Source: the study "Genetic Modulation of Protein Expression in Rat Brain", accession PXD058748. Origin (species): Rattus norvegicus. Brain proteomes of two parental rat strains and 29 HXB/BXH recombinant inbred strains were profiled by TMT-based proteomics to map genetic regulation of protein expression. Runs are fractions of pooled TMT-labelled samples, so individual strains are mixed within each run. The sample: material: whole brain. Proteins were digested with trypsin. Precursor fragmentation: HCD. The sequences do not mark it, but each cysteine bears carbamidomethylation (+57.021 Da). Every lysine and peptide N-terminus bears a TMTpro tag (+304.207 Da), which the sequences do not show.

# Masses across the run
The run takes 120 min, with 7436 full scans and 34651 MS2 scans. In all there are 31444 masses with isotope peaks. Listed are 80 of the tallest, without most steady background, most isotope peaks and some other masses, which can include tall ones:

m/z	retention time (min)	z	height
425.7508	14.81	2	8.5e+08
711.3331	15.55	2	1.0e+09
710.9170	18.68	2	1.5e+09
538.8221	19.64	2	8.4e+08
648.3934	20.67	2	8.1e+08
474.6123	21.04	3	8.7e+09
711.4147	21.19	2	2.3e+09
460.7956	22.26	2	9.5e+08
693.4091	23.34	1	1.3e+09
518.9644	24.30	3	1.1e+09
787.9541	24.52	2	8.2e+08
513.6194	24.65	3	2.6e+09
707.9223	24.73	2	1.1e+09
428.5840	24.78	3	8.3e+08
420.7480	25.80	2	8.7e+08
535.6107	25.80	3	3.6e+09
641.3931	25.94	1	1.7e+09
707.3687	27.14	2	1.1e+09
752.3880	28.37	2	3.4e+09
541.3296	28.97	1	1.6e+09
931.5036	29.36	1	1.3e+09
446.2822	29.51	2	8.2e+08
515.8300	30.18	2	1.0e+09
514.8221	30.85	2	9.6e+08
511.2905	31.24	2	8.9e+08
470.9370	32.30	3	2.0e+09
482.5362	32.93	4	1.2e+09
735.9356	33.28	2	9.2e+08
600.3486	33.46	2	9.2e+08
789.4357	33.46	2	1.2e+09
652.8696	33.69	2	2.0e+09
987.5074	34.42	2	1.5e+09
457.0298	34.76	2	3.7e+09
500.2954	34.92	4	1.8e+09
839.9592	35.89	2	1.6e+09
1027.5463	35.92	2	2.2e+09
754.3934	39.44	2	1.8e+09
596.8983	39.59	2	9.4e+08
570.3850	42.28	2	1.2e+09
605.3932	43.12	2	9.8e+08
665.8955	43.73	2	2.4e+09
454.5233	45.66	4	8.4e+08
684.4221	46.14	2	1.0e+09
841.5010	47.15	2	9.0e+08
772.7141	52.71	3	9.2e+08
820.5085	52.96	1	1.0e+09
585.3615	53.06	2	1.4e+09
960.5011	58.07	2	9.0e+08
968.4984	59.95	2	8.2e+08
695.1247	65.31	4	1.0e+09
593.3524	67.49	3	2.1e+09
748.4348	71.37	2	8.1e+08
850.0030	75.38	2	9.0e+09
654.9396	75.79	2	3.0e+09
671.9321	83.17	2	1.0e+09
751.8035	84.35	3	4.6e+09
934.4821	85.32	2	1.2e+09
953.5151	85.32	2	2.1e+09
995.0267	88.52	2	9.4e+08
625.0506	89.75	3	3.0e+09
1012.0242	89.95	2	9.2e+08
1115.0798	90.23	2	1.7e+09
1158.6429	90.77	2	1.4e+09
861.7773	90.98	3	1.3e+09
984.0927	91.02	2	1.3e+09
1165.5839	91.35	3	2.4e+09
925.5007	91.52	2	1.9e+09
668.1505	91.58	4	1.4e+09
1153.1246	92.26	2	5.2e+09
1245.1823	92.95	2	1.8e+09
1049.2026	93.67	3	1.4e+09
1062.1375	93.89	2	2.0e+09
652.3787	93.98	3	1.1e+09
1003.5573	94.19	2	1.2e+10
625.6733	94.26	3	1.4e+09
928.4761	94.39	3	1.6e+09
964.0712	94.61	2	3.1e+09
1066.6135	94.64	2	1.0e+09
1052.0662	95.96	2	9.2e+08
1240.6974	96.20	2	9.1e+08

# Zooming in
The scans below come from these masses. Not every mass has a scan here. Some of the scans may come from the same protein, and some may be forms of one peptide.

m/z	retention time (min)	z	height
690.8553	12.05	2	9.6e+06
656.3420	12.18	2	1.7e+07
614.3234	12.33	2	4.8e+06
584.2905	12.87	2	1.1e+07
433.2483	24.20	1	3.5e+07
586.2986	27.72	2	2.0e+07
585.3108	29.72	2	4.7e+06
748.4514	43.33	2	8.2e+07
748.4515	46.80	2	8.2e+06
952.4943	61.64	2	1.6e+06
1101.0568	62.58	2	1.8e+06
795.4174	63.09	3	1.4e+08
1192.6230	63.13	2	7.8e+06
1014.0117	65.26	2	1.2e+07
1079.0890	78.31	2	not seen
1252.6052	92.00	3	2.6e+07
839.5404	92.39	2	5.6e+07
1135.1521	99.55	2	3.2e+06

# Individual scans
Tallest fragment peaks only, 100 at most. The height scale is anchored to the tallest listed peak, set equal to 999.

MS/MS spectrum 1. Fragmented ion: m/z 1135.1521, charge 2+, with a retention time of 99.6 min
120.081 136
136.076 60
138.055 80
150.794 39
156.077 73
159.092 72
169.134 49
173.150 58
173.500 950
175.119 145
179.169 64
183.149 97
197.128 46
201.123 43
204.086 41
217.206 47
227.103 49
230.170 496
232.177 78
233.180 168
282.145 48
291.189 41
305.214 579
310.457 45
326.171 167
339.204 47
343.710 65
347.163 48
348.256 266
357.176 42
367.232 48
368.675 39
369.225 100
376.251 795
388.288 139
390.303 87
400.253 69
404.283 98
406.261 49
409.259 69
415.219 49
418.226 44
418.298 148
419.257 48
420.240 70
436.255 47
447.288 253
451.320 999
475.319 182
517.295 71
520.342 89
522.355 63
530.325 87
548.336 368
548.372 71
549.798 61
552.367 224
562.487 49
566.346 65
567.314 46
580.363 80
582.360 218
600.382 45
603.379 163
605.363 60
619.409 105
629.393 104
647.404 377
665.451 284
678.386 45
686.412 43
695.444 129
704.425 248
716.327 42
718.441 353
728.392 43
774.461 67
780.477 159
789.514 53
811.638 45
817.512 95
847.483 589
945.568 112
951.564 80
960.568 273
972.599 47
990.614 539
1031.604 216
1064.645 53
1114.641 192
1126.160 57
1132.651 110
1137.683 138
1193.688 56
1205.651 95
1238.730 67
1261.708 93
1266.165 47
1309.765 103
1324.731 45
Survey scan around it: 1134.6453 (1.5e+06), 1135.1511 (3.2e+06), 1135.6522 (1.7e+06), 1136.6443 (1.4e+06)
Rank 1: AVQTLQMELQQIMK
Confidence: 0.99
From: Glutamine--fructose-6-phosphate aminotransferase [isomerizing] 1 (Gfpt1, P82808)
Fragment annotation:
* 305.21 = intact tag
* 348.26 = a1
* 376.25 = b1
* 451.32 = y1
* 475.32 = b2
* 582.36 = y2
* 603.38 = b3
* 686.41 = b4-H2O
* 695.44 = y3
* 704.43 = b4
* 789.51 = a5
* 817.51 = b5
* 945.57 = b6
* 951.56 = y5
* 1064.65 = y6
* 1193.69 = y7
* 1205.65 = b8
* 1324.73 = y8

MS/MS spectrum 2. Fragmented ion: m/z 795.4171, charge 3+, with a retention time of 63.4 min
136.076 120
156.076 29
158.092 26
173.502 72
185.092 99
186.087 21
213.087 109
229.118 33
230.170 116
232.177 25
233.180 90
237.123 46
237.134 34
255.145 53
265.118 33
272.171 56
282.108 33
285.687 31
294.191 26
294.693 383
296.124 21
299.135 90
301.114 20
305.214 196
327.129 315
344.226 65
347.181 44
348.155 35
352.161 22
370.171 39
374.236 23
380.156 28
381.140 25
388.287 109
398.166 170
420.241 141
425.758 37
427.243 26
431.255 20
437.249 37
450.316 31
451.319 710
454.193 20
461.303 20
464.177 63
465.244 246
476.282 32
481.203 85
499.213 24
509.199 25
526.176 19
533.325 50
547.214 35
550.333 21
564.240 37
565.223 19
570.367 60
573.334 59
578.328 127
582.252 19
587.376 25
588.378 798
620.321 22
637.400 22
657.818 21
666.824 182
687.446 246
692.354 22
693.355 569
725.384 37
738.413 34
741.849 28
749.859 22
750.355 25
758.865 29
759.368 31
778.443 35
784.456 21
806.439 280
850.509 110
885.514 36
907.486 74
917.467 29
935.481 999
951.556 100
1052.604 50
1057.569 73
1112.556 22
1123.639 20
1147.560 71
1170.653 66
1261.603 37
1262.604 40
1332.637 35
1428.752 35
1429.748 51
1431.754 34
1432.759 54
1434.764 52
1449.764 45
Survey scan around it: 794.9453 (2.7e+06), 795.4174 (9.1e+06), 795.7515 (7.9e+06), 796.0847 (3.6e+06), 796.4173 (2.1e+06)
Rank 1: CIDLEPDNATTYVHK
Confidence: 0.99
From: Mitochondrial import receptor subunit TOM70 (Tomm70, Q75Q39)
Fragment annotation:
* 136.08 = imm. Y
* 158.09 = internal-NA-CO
* 185.09 = internal-PD-CO
* 186.09 = internal-NA
* 213.09 = internal-PD
* 229.12 = internal-ID
* 237.12 = internal-TY-CO
* 237.13 = internal-VH
* 265.12 = internal-TY
* 294.69 = y2++
* 301.11 = internal-DNA
* 305.21 = intact tag
* 327.13 = internal-PDN
* 344.23 = y3++
* 398.17 = internal-PDNA
* 425.76 = y4++
* 437.25 = a1
* 451.32 = y1
* 465.24 = b1
* 476.28 = y5++
* 499.21 = internal-PDNAT
* 550.33 = a2
* 570.37 = y2-H2O
* 578.33 = b2
* 588.38 = y2
* 687.45 = y3
* 693.36 = b3
* 725.38 = y10++
* 778.44 = a4
* 806.44 = b4
* 850.51 = y4
* 907.49 = a5
* 917.47 = b5-H2O
* 935.48 = b5
* 951.56 = y5
* 1052.60 = y6
* 1123.64 = y7
* 1147.56 = b7
* 1261.60 = b8
* 1262.60 = b8 M+1
* 1332.64 = b9
* 1431.75 = y10-H2O
* 1432.76 = y10-H2O M+1
* 1449.76 = y10

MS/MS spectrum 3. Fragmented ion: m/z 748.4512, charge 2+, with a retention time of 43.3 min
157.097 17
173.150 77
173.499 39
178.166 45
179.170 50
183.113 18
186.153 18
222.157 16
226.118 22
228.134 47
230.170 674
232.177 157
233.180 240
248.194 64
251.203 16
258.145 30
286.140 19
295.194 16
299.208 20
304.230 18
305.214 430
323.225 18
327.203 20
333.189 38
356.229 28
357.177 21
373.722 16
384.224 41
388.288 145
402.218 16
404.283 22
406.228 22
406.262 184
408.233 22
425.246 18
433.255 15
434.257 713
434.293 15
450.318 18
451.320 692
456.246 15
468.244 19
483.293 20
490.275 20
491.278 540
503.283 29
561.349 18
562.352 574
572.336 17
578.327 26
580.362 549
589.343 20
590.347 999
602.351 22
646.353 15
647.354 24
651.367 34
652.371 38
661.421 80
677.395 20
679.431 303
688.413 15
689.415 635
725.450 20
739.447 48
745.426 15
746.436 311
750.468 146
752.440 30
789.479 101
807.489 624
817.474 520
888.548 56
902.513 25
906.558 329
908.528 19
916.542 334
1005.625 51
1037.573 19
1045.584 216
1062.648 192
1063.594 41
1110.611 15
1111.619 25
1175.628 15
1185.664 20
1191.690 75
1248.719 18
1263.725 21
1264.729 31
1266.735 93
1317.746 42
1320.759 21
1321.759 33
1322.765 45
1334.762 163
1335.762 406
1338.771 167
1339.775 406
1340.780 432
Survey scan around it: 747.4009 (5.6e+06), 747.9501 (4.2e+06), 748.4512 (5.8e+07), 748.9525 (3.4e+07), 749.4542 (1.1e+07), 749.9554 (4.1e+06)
Rank 1: EGVVGAVEK
Confidence: 0.99
From: Gamma-synuclein (Sncg, Q63544)
Fragment annotation:
* 157.10 = internal-GV
* 228.13 = internal-VGA
* 305.21 = intact tag
* 327.20 = internal-VVGA
* 357.18 = internal-GAVE
* 406.26 = a1
* 434.26 = b1
* 434.29 = y1-NH3
* 451.32 = y1
* 491.28 = b2
* 562.35 = a3
* 572.34 = b3-H2O
* 580.36 = y2
* 590.35 = b3
* 661.42 = y3-H2O
* 679.43 = y3
* 689.42 = b4
* 739.45 = precursor-H2O++
* 746.44 = b5
* 750.47 = y4
* 789.48 = y5-H2O
* 807.49 = y5
* 817.47 = b6
* 888.55 = y6-H2O
* 906.56 = y6
* 916.54 = b7
* 1005.63 = y7
* 1045.58 = b8
* 1062.65 = y8

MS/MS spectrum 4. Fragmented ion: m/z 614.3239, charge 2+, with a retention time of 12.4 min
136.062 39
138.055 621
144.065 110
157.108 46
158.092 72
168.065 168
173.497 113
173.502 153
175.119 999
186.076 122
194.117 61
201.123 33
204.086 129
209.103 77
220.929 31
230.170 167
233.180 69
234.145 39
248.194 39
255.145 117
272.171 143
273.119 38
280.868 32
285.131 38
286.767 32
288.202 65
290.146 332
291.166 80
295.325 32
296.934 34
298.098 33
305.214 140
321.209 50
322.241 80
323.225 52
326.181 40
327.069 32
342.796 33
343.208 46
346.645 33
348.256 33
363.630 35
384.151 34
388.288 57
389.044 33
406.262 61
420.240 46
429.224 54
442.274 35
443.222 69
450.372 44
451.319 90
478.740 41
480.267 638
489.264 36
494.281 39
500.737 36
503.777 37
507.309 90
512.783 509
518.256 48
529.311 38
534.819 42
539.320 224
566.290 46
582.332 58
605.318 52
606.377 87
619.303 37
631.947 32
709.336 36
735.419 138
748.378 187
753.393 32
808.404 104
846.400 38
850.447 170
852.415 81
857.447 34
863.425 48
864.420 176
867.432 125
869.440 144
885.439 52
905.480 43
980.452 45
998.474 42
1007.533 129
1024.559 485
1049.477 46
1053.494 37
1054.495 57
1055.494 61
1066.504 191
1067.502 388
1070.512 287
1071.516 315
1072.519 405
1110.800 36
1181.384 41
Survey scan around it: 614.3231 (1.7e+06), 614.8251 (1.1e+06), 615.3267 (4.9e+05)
Rank 1: DVNDHAPR
Confidence: 0.98
From: Protocadherin-8 (Pcdh8, D3ZE55)
Fragment annotation:
* 157.11 = y1-H2O
* 158.09 = y1-NH3
* 175.12 = y1
* 255.15 = y2-NH3
* 272.17 = y2
* 305.21 = intact tag
* 326.18 = y3-NH3
* 343.21 = y3
* 420.24 = b1
* 443.22 = b5++
* 478.74 = b6++
* 480.27 = y4
* 518.26 = b7-H2O++
* 605.32 = precursor-H2O++
* 709.34 = y6
* 748.38 = b4
* 808.40 = y7
* 857.45 = a5
* 867.43 = b5-H2O
* 885.44 = b5

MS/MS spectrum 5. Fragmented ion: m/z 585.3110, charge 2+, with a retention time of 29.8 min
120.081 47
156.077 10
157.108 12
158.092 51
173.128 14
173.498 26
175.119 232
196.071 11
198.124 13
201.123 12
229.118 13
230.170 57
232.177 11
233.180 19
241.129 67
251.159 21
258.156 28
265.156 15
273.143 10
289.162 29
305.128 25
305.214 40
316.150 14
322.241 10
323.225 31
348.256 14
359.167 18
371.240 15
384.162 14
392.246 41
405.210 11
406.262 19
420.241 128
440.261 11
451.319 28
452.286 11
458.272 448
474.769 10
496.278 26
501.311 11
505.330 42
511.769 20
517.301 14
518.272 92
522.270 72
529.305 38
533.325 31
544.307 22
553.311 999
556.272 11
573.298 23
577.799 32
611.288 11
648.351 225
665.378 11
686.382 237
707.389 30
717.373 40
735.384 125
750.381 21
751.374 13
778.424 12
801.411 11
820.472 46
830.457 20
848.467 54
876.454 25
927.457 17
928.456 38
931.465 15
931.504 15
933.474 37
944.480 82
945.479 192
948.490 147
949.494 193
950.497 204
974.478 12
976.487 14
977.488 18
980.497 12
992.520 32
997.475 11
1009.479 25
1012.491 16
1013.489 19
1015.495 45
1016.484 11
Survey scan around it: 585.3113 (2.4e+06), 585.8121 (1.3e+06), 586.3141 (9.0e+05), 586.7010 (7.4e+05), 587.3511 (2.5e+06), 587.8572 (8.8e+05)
Rank 1: DIDSLM[+15.9949]R
Confidence: 0.98
From: Phospholipid-transporting ATPase (Atp8a1, A6JDA0)
Fragment annotation:
* 157.11 = y1-H2O
* 158.09 = y1-NH3
* 175.12 = y1
* 258.16 = y2-CH4SO
* 305.13 = y2-NH3
* 305.21 = intact tag
* 316.15 = internal-IDS
* 371.24 = y3-CH4SO
* 392.25 = a1
* 420.24 = b1
* 458.27 = y4-CH4SO
* 505.33 = a2
* 522.27 = y4
* 533.33 = b2
* 553.31 = precursor-CH4SO++
* 573.30 = y5-CH4SO
* 648.35 = b3
* 686.38 = y6-CH4SO
* 707.39 = a4
* 717.37 = b4-H2O
* 735.38 = b4
* 750.38 = y6
* 820.47 = a5
* 830.46 = b5-H2O
* 848.47 = b5
* 931.50 = b6-CH4SO
* 977.49 = b6-H2O

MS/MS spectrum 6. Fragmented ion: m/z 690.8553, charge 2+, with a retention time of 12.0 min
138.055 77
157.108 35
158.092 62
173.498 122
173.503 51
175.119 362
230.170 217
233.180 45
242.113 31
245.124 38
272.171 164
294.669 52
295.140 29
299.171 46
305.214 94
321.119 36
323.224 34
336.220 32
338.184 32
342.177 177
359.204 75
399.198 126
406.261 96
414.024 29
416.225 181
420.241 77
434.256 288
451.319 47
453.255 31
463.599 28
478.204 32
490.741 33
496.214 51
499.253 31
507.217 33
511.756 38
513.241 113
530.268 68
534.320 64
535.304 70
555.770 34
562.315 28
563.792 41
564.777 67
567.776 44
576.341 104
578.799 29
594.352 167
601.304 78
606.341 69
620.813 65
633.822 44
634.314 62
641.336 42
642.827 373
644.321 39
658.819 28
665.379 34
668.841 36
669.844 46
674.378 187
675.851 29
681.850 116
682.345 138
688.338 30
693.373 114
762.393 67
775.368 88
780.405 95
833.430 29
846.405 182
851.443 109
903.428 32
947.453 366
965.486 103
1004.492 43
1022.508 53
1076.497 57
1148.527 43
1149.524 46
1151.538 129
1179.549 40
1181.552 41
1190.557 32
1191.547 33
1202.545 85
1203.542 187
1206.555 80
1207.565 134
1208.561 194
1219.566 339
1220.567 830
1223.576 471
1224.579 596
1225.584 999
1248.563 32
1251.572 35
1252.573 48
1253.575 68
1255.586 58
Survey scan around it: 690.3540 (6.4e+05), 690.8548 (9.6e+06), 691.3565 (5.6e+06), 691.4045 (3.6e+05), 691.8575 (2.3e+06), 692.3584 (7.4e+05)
Rank 1: ETASSANGPSR
Confidence: 0.99
From: BAG family molecular chaperone regulator 3 (Bag3, A6IA08)
Fragment annotation:
* 157.11 = y1-H2O
* 158.09 = y1-NH3
* 175.12 = y1
* 242.11 = internal-GPS
* 245.12 = y2-NH3
* 305.21 = intact tag
* 342.18 = y3-NH3
* 359.20 = y3
* 399.20 = y4-NH3
* 406.26 = a1
* 416.23 = y4
* 434.26 = b1
* 513.24 = y5-NH3
* 530.27 = y5
* 535.30 = b2
* 601.30 = y6
* 606.34 = b3
* 665.38 = a4
* 681.85 = precursor-H2O++
* 682.35 = precursor-NH3++
* 688.34 = y7
* 693.37 = b4
* 762.39 = b5-H2O
* 775.37 = y8
* 780.41 = b5
* 833.43 = b6-H2O
* 846.41 = y9
* 851.44 = b6
* 947.45 = y10
* 965.49 = b7
* 1004.49 = b8-H2O
* 1022.51 = b8

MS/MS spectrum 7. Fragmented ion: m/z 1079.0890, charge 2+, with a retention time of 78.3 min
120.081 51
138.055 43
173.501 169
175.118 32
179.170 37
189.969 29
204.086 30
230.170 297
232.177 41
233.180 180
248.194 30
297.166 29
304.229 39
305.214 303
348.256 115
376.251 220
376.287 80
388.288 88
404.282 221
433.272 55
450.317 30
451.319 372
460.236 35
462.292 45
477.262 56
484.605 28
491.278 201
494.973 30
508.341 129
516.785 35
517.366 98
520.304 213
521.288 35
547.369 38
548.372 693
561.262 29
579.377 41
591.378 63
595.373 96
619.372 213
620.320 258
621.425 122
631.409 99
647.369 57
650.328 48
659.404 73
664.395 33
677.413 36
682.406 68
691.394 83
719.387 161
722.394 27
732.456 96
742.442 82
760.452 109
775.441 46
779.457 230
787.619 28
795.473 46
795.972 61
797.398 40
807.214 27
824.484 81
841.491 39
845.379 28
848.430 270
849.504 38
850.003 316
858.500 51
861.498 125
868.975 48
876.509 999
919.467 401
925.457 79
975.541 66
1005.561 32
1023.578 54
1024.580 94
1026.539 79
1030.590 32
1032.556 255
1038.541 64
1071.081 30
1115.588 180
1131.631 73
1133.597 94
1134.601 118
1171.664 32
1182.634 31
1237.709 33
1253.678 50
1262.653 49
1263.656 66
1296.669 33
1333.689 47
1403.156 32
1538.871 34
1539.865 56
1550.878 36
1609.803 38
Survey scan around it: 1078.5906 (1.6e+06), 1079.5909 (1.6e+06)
Rank 1: AGSVLENGVSDFEPK
Confidence: 0.99
From: Spermatogenesis associated, serine-rich 2 (Spats2, A0A8I6ANK6)
Fragment annotation:
* 120.08 = imm. F
* 305.21 = intact tag
* 348.26 = a1
* 376.25 = b1
* 433.27 = b2
* 451.32 = y1
* 520.30 = b3
* 548.37 = y2
* 591.38 = a4
* 619.37 = b4
* 659.40 = y3-H2O
* 677.41 = y3
* 732.46 = b5
* 824.48 = y4
* 861.50 = b6
* 975.54 = b7
* 1026.54 = y6
* 1032.56 = b8
* 1131.63 = b9
* 1182.63 = y8
* 1296.67 = y9
* 1333.69 = b11
* 1609.80 = b13
Probably mixed in: ADEVEALTFPPSSGK (2+, m/z 1078.58): b2 491.28, y2 508.34, y3 595.37, b3 620.32, y4 682.41, b4 719.39, y5 779.46, b5 848.43, y6 876.51, b6 919.47, y7 1023.58, b8 1133.60, y9 1237.71

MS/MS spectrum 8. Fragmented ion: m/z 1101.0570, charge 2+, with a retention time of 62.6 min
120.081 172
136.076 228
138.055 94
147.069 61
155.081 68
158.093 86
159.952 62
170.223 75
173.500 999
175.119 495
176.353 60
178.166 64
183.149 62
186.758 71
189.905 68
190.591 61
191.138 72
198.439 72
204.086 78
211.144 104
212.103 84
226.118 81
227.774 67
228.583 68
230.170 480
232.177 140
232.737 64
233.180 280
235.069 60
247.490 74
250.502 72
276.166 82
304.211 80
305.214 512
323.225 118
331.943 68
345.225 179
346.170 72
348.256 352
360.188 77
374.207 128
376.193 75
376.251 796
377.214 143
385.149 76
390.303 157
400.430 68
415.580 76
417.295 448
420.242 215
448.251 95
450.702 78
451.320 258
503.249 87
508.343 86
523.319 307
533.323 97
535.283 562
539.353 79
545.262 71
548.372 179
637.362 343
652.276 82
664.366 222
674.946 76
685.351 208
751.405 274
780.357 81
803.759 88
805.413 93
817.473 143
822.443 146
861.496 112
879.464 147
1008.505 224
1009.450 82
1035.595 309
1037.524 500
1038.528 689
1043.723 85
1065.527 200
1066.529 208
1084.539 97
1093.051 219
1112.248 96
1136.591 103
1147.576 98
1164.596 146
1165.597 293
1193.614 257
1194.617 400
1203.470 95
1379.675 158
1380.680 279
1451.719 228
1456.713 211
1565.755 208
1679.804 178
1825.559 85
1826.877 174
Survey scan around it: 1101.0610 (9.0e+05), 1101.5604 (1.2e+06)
Rank 1: AFNNAGEGVPLYESATTR
Confidence: 0.99
From: Netrin receptor DCC (Dcc, Q63155)
Fragment annotation:
* 120.08 = imm. F
* 136.08 = imm. Y
* 158.09 = y1-NH3
* 175.12 = y1
* 276.17 = y2
* 305.21 = intact tag
* 348.26 = a1
* 360.19 = y3-NH3
* 374.21 = internal-PLY
* 376.25 = b1
* 377.21 = y3
* 448.25 = y4
* 503.25 = internal-PLYE
* 523.32 = b2
* 535.28 = y5
* 637.36 = b3
* 751.41 = b4
* 805.41 = b5-NH3
* 822.44 = b5
* 879.46 = b6
* 1008.51 = b7
* 1037.52 = y9
* 1065.53 = b8
* 1066.53 = b8 M+1
* 1136.59 = y10
* 1147.58 = b9-NH3
* 1164.60 = b9
* 1193.61 = y11
* 1379.68 = y13

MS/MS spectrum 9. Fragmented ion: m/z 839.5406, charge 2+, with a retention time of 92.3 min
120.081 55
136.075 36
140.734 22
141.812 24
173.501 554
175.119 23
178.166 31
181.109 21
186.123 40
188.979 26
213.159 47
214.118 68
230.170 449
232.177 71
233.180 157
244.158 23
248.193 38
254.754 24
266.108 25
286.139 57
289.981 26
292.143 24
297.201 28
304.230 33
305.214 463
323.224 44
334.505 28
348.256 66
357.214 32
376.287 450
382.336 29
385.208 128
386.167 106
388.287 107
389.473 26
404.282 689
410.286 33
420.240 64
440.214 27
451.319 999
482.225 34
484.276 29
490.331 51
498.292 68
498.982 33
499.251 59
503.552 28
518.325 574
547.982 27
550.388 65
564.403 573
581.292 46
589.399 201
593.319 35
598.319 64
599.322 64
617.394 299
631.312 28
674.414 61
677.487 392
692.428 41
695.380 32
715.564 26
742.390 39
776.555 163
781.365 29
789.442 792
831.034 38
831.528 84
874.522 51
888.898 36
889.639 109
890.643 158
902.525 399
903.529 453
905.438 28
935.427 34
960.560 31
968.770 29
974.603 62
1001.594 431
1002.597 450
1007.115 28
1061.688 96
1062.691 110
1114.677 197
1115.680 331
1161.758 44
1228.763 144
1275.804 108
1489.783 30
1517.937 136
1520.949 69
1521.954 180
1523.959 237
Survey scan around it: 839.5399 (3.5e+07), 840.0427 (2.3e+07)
Rank 1: VNVGDIVIIK
Confidence: 0.99
From: Phospholipid-transporting ATPase (Atp8a1, A6JDA0)
Fragment annotation:
* 186.12 = internal-NV-CO
* 213.16 = internal-IV
* 214.12 = internal-NV
* 286.14 = internal-GDI
* 305.21 = intact tag
* 376.29 = a1
* 385.21 = internal-VGDI
* 386.17 = internal-NVGD
* 404.28 = b1
* 451.32 = y1
* 490.33 = a2
* 518.33 = b2
* 564.40 = y2
* 589.40 = a3
* 617.39 = b3
* 674.41 = b4
* 677.49 = y3
* 776.56 = y4
* 789.44 = b5
* 831.03 = precursor-NH3++
* 889.64 = y5
* 902.53 = b6
* 903.53 = b6 M+1
* 1001.59 = b7
* 1002.60 = b7 M+1
* 1061.69 = y7
* 1062.69 = y7 M+1
* 1114.68 = b8

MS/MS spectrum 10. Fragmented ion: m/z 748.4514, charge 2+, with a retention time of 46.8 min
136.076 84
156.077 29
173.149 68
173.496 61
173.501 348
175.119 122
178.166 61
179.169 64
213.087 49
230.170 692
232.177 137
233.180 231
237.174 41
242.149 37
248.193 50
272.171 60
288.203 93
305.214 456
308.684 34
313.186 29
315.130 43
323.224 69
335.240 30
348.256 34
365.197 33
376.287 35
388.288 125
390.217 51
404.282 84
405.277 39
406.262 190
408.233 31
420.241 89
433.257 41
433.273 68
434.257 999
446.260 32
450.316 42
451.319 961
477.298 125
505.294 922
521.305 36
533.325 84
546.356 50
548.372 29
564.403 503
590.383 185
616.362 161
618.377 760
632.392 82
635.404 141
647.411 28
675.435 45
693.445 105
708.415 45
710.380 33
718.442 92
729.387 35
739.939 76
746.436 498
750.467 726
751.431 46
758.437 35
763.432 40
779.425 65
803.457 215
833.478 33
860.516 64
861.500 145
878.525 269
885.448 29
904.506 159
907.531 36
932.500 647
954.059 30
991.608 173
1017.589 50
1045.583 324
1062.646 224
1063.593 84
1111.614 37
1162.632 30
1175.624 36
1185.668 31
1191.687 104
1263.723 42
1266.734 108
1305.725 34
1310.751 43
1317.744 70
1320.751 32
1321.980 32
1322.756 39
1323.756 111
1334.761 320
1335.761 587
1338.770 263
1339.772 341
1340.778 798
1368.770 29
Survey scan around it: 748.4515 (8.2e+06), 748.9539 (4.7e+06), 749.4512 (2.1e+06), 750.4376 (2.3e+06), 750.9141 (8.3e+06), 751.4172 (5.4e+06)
Rank 1: EAIQDALK
Confidence: 0.65
Competing matches: EIAQDALK 0.10; other 0.25
Two adjacent residues could be the other way round.
Fragment annotation for the first candidate:
* 242.15 = internal-IQ
* 305.21 = intact tag
* 313.19 = internal-AIQ
* 315.13 = internal-QDA
* 406.26 = a1
* 434.26 = b1
* 451.32 = y1
* 477.30 = a2
* 505.29 = b2
* 564.40 = y2
* 590.38 = a3
* 618.38 = b3
* 718.44 = a4
* 739.94 = precursor-NH3++
* 746.44 = b4
* 750.47 = y4
* 860.52 = y5-H2O
* 861.50 = y5-NH3
* 878.53 = y5
* 904.51 = a6
* 932.50 = b6
* 991.61 = y6
* 1017.59 = a7
* 1045.58 = b7
* 1062.65 = y7

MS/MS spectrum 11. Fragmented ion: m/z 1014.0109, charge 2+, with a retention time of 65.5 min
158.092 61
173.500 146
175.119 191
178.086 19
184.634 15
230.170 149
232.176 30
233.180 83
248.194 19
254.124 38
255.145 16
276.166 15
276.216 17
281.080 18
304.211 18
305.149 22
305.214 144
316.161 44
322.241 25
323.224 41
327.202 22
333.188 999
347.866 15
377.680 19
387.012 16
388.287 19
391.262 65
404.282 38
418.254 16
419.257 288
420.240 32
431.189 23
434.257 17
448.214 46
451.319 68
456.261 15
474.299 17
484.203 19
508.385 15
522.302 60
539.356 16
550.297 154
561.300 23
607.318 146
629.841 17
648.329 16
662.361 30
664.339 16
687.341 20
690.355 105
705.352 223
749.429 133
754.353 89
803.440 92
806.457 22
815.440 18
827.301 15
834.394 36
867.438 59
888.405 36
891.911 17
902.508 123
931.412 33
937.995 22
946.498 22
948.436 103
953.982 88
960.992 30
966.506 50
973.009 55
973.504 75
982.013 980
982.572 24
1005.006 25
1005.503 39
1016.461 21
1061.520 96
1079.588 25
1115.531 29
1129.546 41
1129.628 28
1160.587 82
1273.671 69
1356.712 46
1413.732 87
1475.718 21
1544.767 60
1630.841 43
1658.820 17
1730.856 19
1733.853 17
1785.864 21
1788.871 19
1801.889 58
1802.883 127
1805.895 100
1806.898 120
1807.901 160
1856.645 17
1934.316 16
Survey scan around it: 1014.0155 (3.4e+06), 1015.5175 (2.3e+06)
Rank 1: NMGM[+15.9949]IVINEGSLDGTR
Confidence: 0.99
From: Phospholipid-transporting ATPase (Atp8a1, A6JDA0)
Fragment annotation:
* 158.09 = y1-NH3
* 175.12 = y1
* 276.17 = y2
* 305.21 = intact tag
* 316.16 = y3-NH3
* 327.20 = internal-VIN
* 333.19 = y3
* 391.26 = a1
* 419.26 = b1
* 431.19 = y4-NH3
* 448.21 = y4
* 522.30 = a2
* 550.30 = b2
* 561.30 = y5
* 607.32 = b3
* 648.33 = y6
* 687.34 = y7-H2O
* 690.36 = b4-CH4SO
* 705.35 = y7
* 754.35 = b4
* 803.44 = b5-CH4SO
* 834.39 = y8
* 867.44 = b5
* 902.51 = b6-CH4SO
* 931.41 = y9-NH3
* 948.44 = y9
* 966.51 = b6
* 982.01 = precursor-CH4SO++
* 1005.01 = precursor-H2O++
* 1005.50 = precursor-NH3++
* 1061.52 = y10
* 1079.59 = b7
* 1129.63 = b8-CH4SO
* 1160.59 = y11
* 1273.67 = y12
* 1356.71 = y13-CH4SO
* 1413.73 = y14-CH4SO
* 1544.77 = y15-CH4SO
* 1630.84 = b13-CH4SO
* 1733.85 = b14-H2O

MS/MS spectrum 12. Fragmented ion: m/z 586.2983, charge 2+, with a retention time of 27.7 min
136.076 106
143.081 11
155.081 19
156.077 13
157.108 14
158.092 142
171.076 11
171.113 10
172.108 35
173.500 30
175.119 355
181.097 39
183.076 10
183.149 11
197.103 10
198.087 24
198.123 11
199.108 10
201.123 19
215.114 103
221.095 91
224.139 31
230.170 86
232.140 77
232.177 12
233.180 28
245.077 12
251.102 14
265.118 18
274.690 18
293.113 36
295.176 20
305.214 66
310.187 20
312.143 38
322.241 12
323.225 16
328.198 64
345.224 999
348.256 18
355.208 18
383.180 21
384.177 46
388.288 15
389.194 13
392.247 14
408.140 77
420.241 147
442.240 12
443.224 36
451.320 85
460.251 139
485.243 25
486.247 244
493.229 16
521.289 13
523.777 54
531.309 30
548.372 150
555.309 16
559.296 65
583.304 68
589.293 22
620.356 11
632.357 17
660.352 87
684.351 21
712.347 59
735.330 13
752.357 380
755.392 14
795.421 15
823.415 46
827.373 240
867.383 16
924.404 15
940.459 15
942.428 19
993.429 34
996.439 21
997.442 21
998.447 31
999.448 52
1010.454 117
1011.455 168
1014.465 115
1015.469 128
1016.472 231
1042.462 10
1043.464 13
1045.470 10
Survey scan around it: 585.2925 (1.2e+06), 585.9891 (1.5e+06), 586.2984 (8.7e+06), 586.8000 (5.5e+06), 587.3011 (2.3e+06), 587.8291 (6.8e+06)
Rank 1: DYEDLGR
Confidence: 0.70
Competing matches: other 0.30
Fragment annotation:
* 136.08 = imm. Y
* 157.11 = y1-H2O
* 158.09 = y1-NH3
* 171.11 = internal-LG
* 175.12 = y1
* 215.11 = y2-NH3
* 232.14 = y2
* 245.08 = internal-ED
* 265.12 = internal-YE-CO
* 293.11 = internal-YE
* 305.21 = intact tag
* 328.20 = y3-NH3
* 345.22 = y3
* 392.25 = a1
* 408.14 = internal-YED
* 420.24 = b1
* 442.24 = y4-H2O
* 443.22 = y4-NH3
* 460.25 = y4
* 555.31 = a2
* 583.30 = b2
* 589.29 = y5
* 684.35 = a3
* 712.35 = b3
* 735.33 = y6-NH3
* 752.36 = y6
* 827.37 = b4
* 940.46 = b5

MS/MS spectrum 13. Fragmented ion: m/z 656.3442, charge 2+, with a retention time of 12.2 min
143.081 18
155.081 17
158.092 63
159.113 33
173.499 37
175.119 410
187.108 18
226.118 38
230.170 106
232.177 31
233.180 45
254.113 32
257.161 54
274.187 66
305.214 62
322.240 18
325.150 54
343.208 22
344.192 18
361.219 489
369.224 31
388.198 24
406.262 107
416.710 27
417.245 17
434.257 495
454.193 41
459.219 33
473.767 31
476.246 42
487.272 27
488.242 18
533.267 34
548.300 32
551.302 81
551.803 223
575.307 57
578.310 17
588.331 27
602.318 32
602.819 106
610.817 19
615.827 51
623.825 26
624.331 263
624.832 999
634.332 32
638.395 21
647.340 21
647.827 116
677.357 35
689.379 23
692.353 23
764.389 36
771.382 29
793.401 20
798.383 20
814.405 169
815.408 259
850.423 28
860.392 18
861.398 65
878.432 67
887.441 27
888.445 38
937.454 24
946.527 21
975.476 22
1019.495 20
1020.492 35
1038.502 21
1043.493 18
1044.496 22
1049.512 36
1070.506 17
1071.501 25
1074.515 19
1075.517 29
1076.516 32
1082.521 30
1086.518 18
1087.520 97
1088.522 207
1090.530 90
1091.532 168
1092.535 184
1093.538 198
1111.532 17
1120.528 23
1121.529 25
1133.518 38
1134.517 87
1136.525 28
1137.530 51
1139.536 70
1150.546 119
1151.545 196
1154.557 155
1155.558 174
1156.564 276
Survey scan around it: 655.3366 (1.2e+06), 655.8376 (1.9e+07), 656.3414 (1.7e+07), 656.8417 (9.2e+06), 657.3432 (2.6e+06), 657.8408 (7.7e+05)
Rank 1: ENSGTGSTVR
Confidence: 0.99
From: A-kinase anchor protein SPHKAP (Sphkap, P0C6C0)
Fragment annotation:
* 158.09 = y1-NH3
* 175.12 = y1
* 257.16 = y2-NH3
* 274.19 = y2
* 305.21 = intact tag
* 406.26 = a1
* 434.26 = b1
* 548.30 = b2
* 647.34 = precursor-H2O++
* 647.83 = precursor-NH3++
* 677.36 = y7
* 692.35 = b4
* 764.39 = y8
* 793.40 = b5
* 850.42 = b6
* 861.40 = y9-NH3
* 878.43 = y9
* 937.45 = b7
* 1020.49 = b8-H2O
* 1038.50 = b8

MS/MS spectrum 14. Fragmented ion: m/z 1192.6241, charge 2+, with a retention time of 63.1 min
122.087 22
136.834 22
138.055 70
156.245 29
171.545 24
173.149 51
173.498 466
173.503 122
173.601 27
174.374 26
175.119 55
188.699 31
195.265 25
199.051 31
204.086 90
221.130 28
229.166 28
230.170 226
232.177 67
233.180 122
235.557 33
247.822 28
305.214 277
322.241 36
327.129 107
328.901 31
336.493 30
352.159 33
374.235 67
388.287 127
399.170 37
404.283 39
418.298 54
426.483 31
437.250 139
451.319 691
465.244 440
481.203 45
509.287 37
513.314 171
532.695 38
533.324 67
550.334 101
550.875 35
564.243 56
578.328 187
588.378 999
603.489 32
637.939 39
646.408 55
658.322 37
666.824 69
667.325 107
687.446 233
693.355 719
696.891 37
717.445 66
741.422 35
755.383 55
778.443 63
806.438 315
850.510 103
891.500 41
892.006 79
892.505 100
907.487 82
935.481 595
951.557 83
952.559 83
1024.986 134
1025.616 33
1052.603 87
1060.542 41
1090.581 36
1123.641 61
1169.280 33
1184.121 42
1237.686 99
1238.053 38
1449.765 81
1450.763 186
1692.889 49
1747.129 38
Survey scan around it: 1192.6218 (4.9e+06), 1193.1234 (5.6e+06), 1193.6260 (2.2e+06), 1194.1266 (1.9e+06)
Same neutral mass as scan 2, at another charge and at about the same time. Recurring here: that scan's y1, y2, y3, y4, y5, y6, y7 and y10.
Rank 1: CIDLEPDNATTYVHK
Confidence: 0.99
From: Mitochondrial import receptor subunit TOM70 (Tomm70, Q75Q39)
Fragment annotation:
* 305.21 = intact tag
* 327.13 = internal-PDN
* 437.25 = a1
* 451.32 = y1
* 465.24 = b1
* 550.33 = a2
* 578.33 = b2
* 588.38 = y2
* 687.45 = y3
* 693.36 = b3
* 778.44 = a4
* 806.44 = b4
* 850.51 = y4
* 907.49 = a5
* 935.48 = b5
* 951.56 = y5
* 952.56 = y5 M+1
* 1052.60 = y6
* 1123.64 = y7
* 1237.69 = y8
* 1449.77 = y10

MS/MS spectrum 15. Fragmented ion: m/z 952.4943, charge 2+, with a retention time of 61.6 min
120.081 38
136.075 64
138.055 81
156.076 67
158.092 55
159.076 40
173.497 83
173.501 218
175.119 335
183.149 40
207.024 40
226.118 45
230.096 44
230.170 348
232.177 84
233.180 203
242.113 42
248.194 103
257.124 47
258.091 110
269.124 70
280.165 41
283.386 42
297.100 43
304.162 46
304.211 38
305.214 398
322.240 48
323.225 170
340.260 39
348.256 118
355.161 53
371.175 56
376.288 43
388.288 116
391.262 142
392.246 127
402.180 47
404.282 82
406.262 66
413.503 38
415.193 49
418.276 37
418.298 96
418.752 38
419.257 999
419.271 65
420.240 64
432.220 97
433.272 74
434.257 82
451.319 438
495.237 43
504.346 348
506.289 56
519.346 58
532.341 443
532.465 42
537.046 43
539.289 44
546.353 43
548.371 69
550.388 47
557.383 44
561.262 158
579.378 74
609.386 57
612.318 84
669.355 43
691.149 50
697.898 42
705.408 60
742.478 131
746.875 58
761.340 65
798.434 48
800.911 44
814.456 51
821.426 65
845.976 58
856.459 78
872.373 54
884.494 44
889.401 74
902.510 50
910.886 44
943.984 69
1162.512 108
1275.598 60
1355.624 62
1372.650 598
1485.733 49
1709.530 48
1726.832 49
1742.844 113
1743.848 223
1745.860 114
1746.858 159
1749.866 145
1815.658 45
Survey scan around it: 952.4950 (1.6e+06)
Rank 1: NIPICLQAEEQER
Confidence: 0.99
From: Glutamate receptor interacting protein 1 (Grip1, A0A8I6GEA5)
Fragment annotation:
* 158.09 = y1-NH3
* 175.12 = y1
* 304.16 = y2
* 305.21 = intact tag
* 371.18 = internal-PIC
* 391.26 = a1
* 402.18 = internal-CLQ
* 415.19 = y3-NH3
* 419.26 = b1
* 432.22 = y3
* 504.35 = a2
* 532.34 = b2
* 561.26 = y4
* 612.32 = internal-PICLQ
* 742.48 = b4
* 761.34 = y6
* 872.37 = y7-NH3
* 884.49 = b5-H2O
* 889.40 = y7
* 902.51 = b5
* 943.98 = precursor-NH3++
* 1162.51 = y9
* 1275.60 = y10
* 1355.62 = y11-NH3
* 1372.65 = y11
* 1485.73 = y12

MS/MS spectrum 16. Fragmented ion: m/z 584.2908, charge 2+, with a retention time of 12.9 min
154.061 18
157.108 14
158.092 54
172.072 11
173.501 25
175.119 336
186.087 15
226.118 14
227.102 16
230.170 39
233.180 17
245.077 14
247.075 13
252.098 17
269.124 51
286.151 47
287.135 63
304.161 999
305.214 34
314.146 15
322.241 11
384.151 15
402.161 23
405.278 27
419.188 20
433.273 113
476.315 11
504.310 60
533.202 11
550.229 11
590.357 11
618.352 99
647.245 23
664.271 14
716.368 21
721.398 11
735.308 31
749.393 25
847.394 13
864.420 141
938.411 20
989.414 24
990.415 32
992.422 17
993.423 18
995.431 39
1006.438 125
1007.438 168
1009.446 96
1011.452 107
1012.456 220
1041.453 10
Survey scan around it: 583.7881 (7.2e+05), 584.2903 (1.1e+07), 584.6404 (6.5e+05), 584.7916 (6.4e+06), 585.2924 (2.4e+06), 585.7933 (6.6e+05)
Rank 1: QANMDER
Confidence: 0.99
From: Gelsolin (Gsn, Q68FP1)
Fragment annotation:
* 157.11 = y1-H2O
* 158.09 = y1-NH3
* 175.12 = y1
* 186.09 = internal-AN
* 245.08 = internal-DE
* 247.08 = internal-MD
* 286.15 = y2-H2O
* 287.14 = y2-NH3
* 304.16 = y2
* 305.21 = intact tag
* 402.16 = y3-NH3
* 405.28 = a1
* 419.19 = y3
* 433.27 = b1
* 476.32 = a2
* 504.31 = b2
* 533.20 = y4-NH3
* 550.23 = y4
* 590.36 = a3
* 618.35 = b3
* 647.25 = y5-NH3
* 664.27 = y5
* 721.40 = a4
* 735.31 = y6
* 749.39 = b4
* 847.39 = b5-NH3
* 864.42 = b5

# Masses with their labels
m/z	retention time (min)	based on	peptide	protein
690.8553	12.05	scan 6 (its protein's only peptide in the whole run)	ETASSANGPSR	Bag3 (rests on one peptide)
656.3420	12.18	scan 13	ENSGTGSTVR	Sphkap
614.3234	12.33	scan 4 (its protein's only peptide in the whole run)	DVNDHAPR	Pcdh8 (rests on one peptide)
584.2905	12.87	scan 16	QANMDER	Gsn
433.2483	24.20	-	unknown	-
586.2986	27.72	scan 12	DYEDLGR (uncertain)	-
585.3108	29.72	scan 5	DIDSLM[+15.9949]R	Atp8a1
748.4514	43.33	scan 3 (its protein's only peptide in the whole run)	EGVVGAVEK	Sncg (rests on one peptide)
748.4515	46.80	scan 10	EAIQDALK (uncertain)	-
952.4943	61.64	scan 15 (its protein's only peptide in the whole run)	NIPICLQAEEQER	Grip1 (rests on one peptide)
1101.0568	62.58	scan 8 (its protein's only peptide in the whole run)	AFNNAGEGVPLYESATTR	Dcc (rests on one peptide)
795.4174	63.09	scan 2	CIDLEPDNATTYVHK	Tomm70
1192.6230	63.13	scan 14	CIDLEPDNATTYVHK	Tomm70
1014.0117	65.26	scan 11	NMGM[+15.9949]IVINEGSLDGTR	Atp8a1
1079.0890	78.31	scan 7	AGSVLENGVSDFEPK	Spats2
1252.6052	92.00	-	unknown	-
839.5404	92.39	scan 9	VNVGDIVIIK	Atp8a1
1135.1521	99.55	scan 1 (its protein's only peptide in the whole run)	AVQTLQMELQQIMK	Gfpt1 (rests on one peptide)

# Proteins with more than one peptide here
- Scans 5, 9 and 11: 3 peptides of Phospholipid-transporting ATPase (Atp8a1, A6JDA0). These scans cover residues 151-160, 208-214 and 690-705 of its 1088 residues.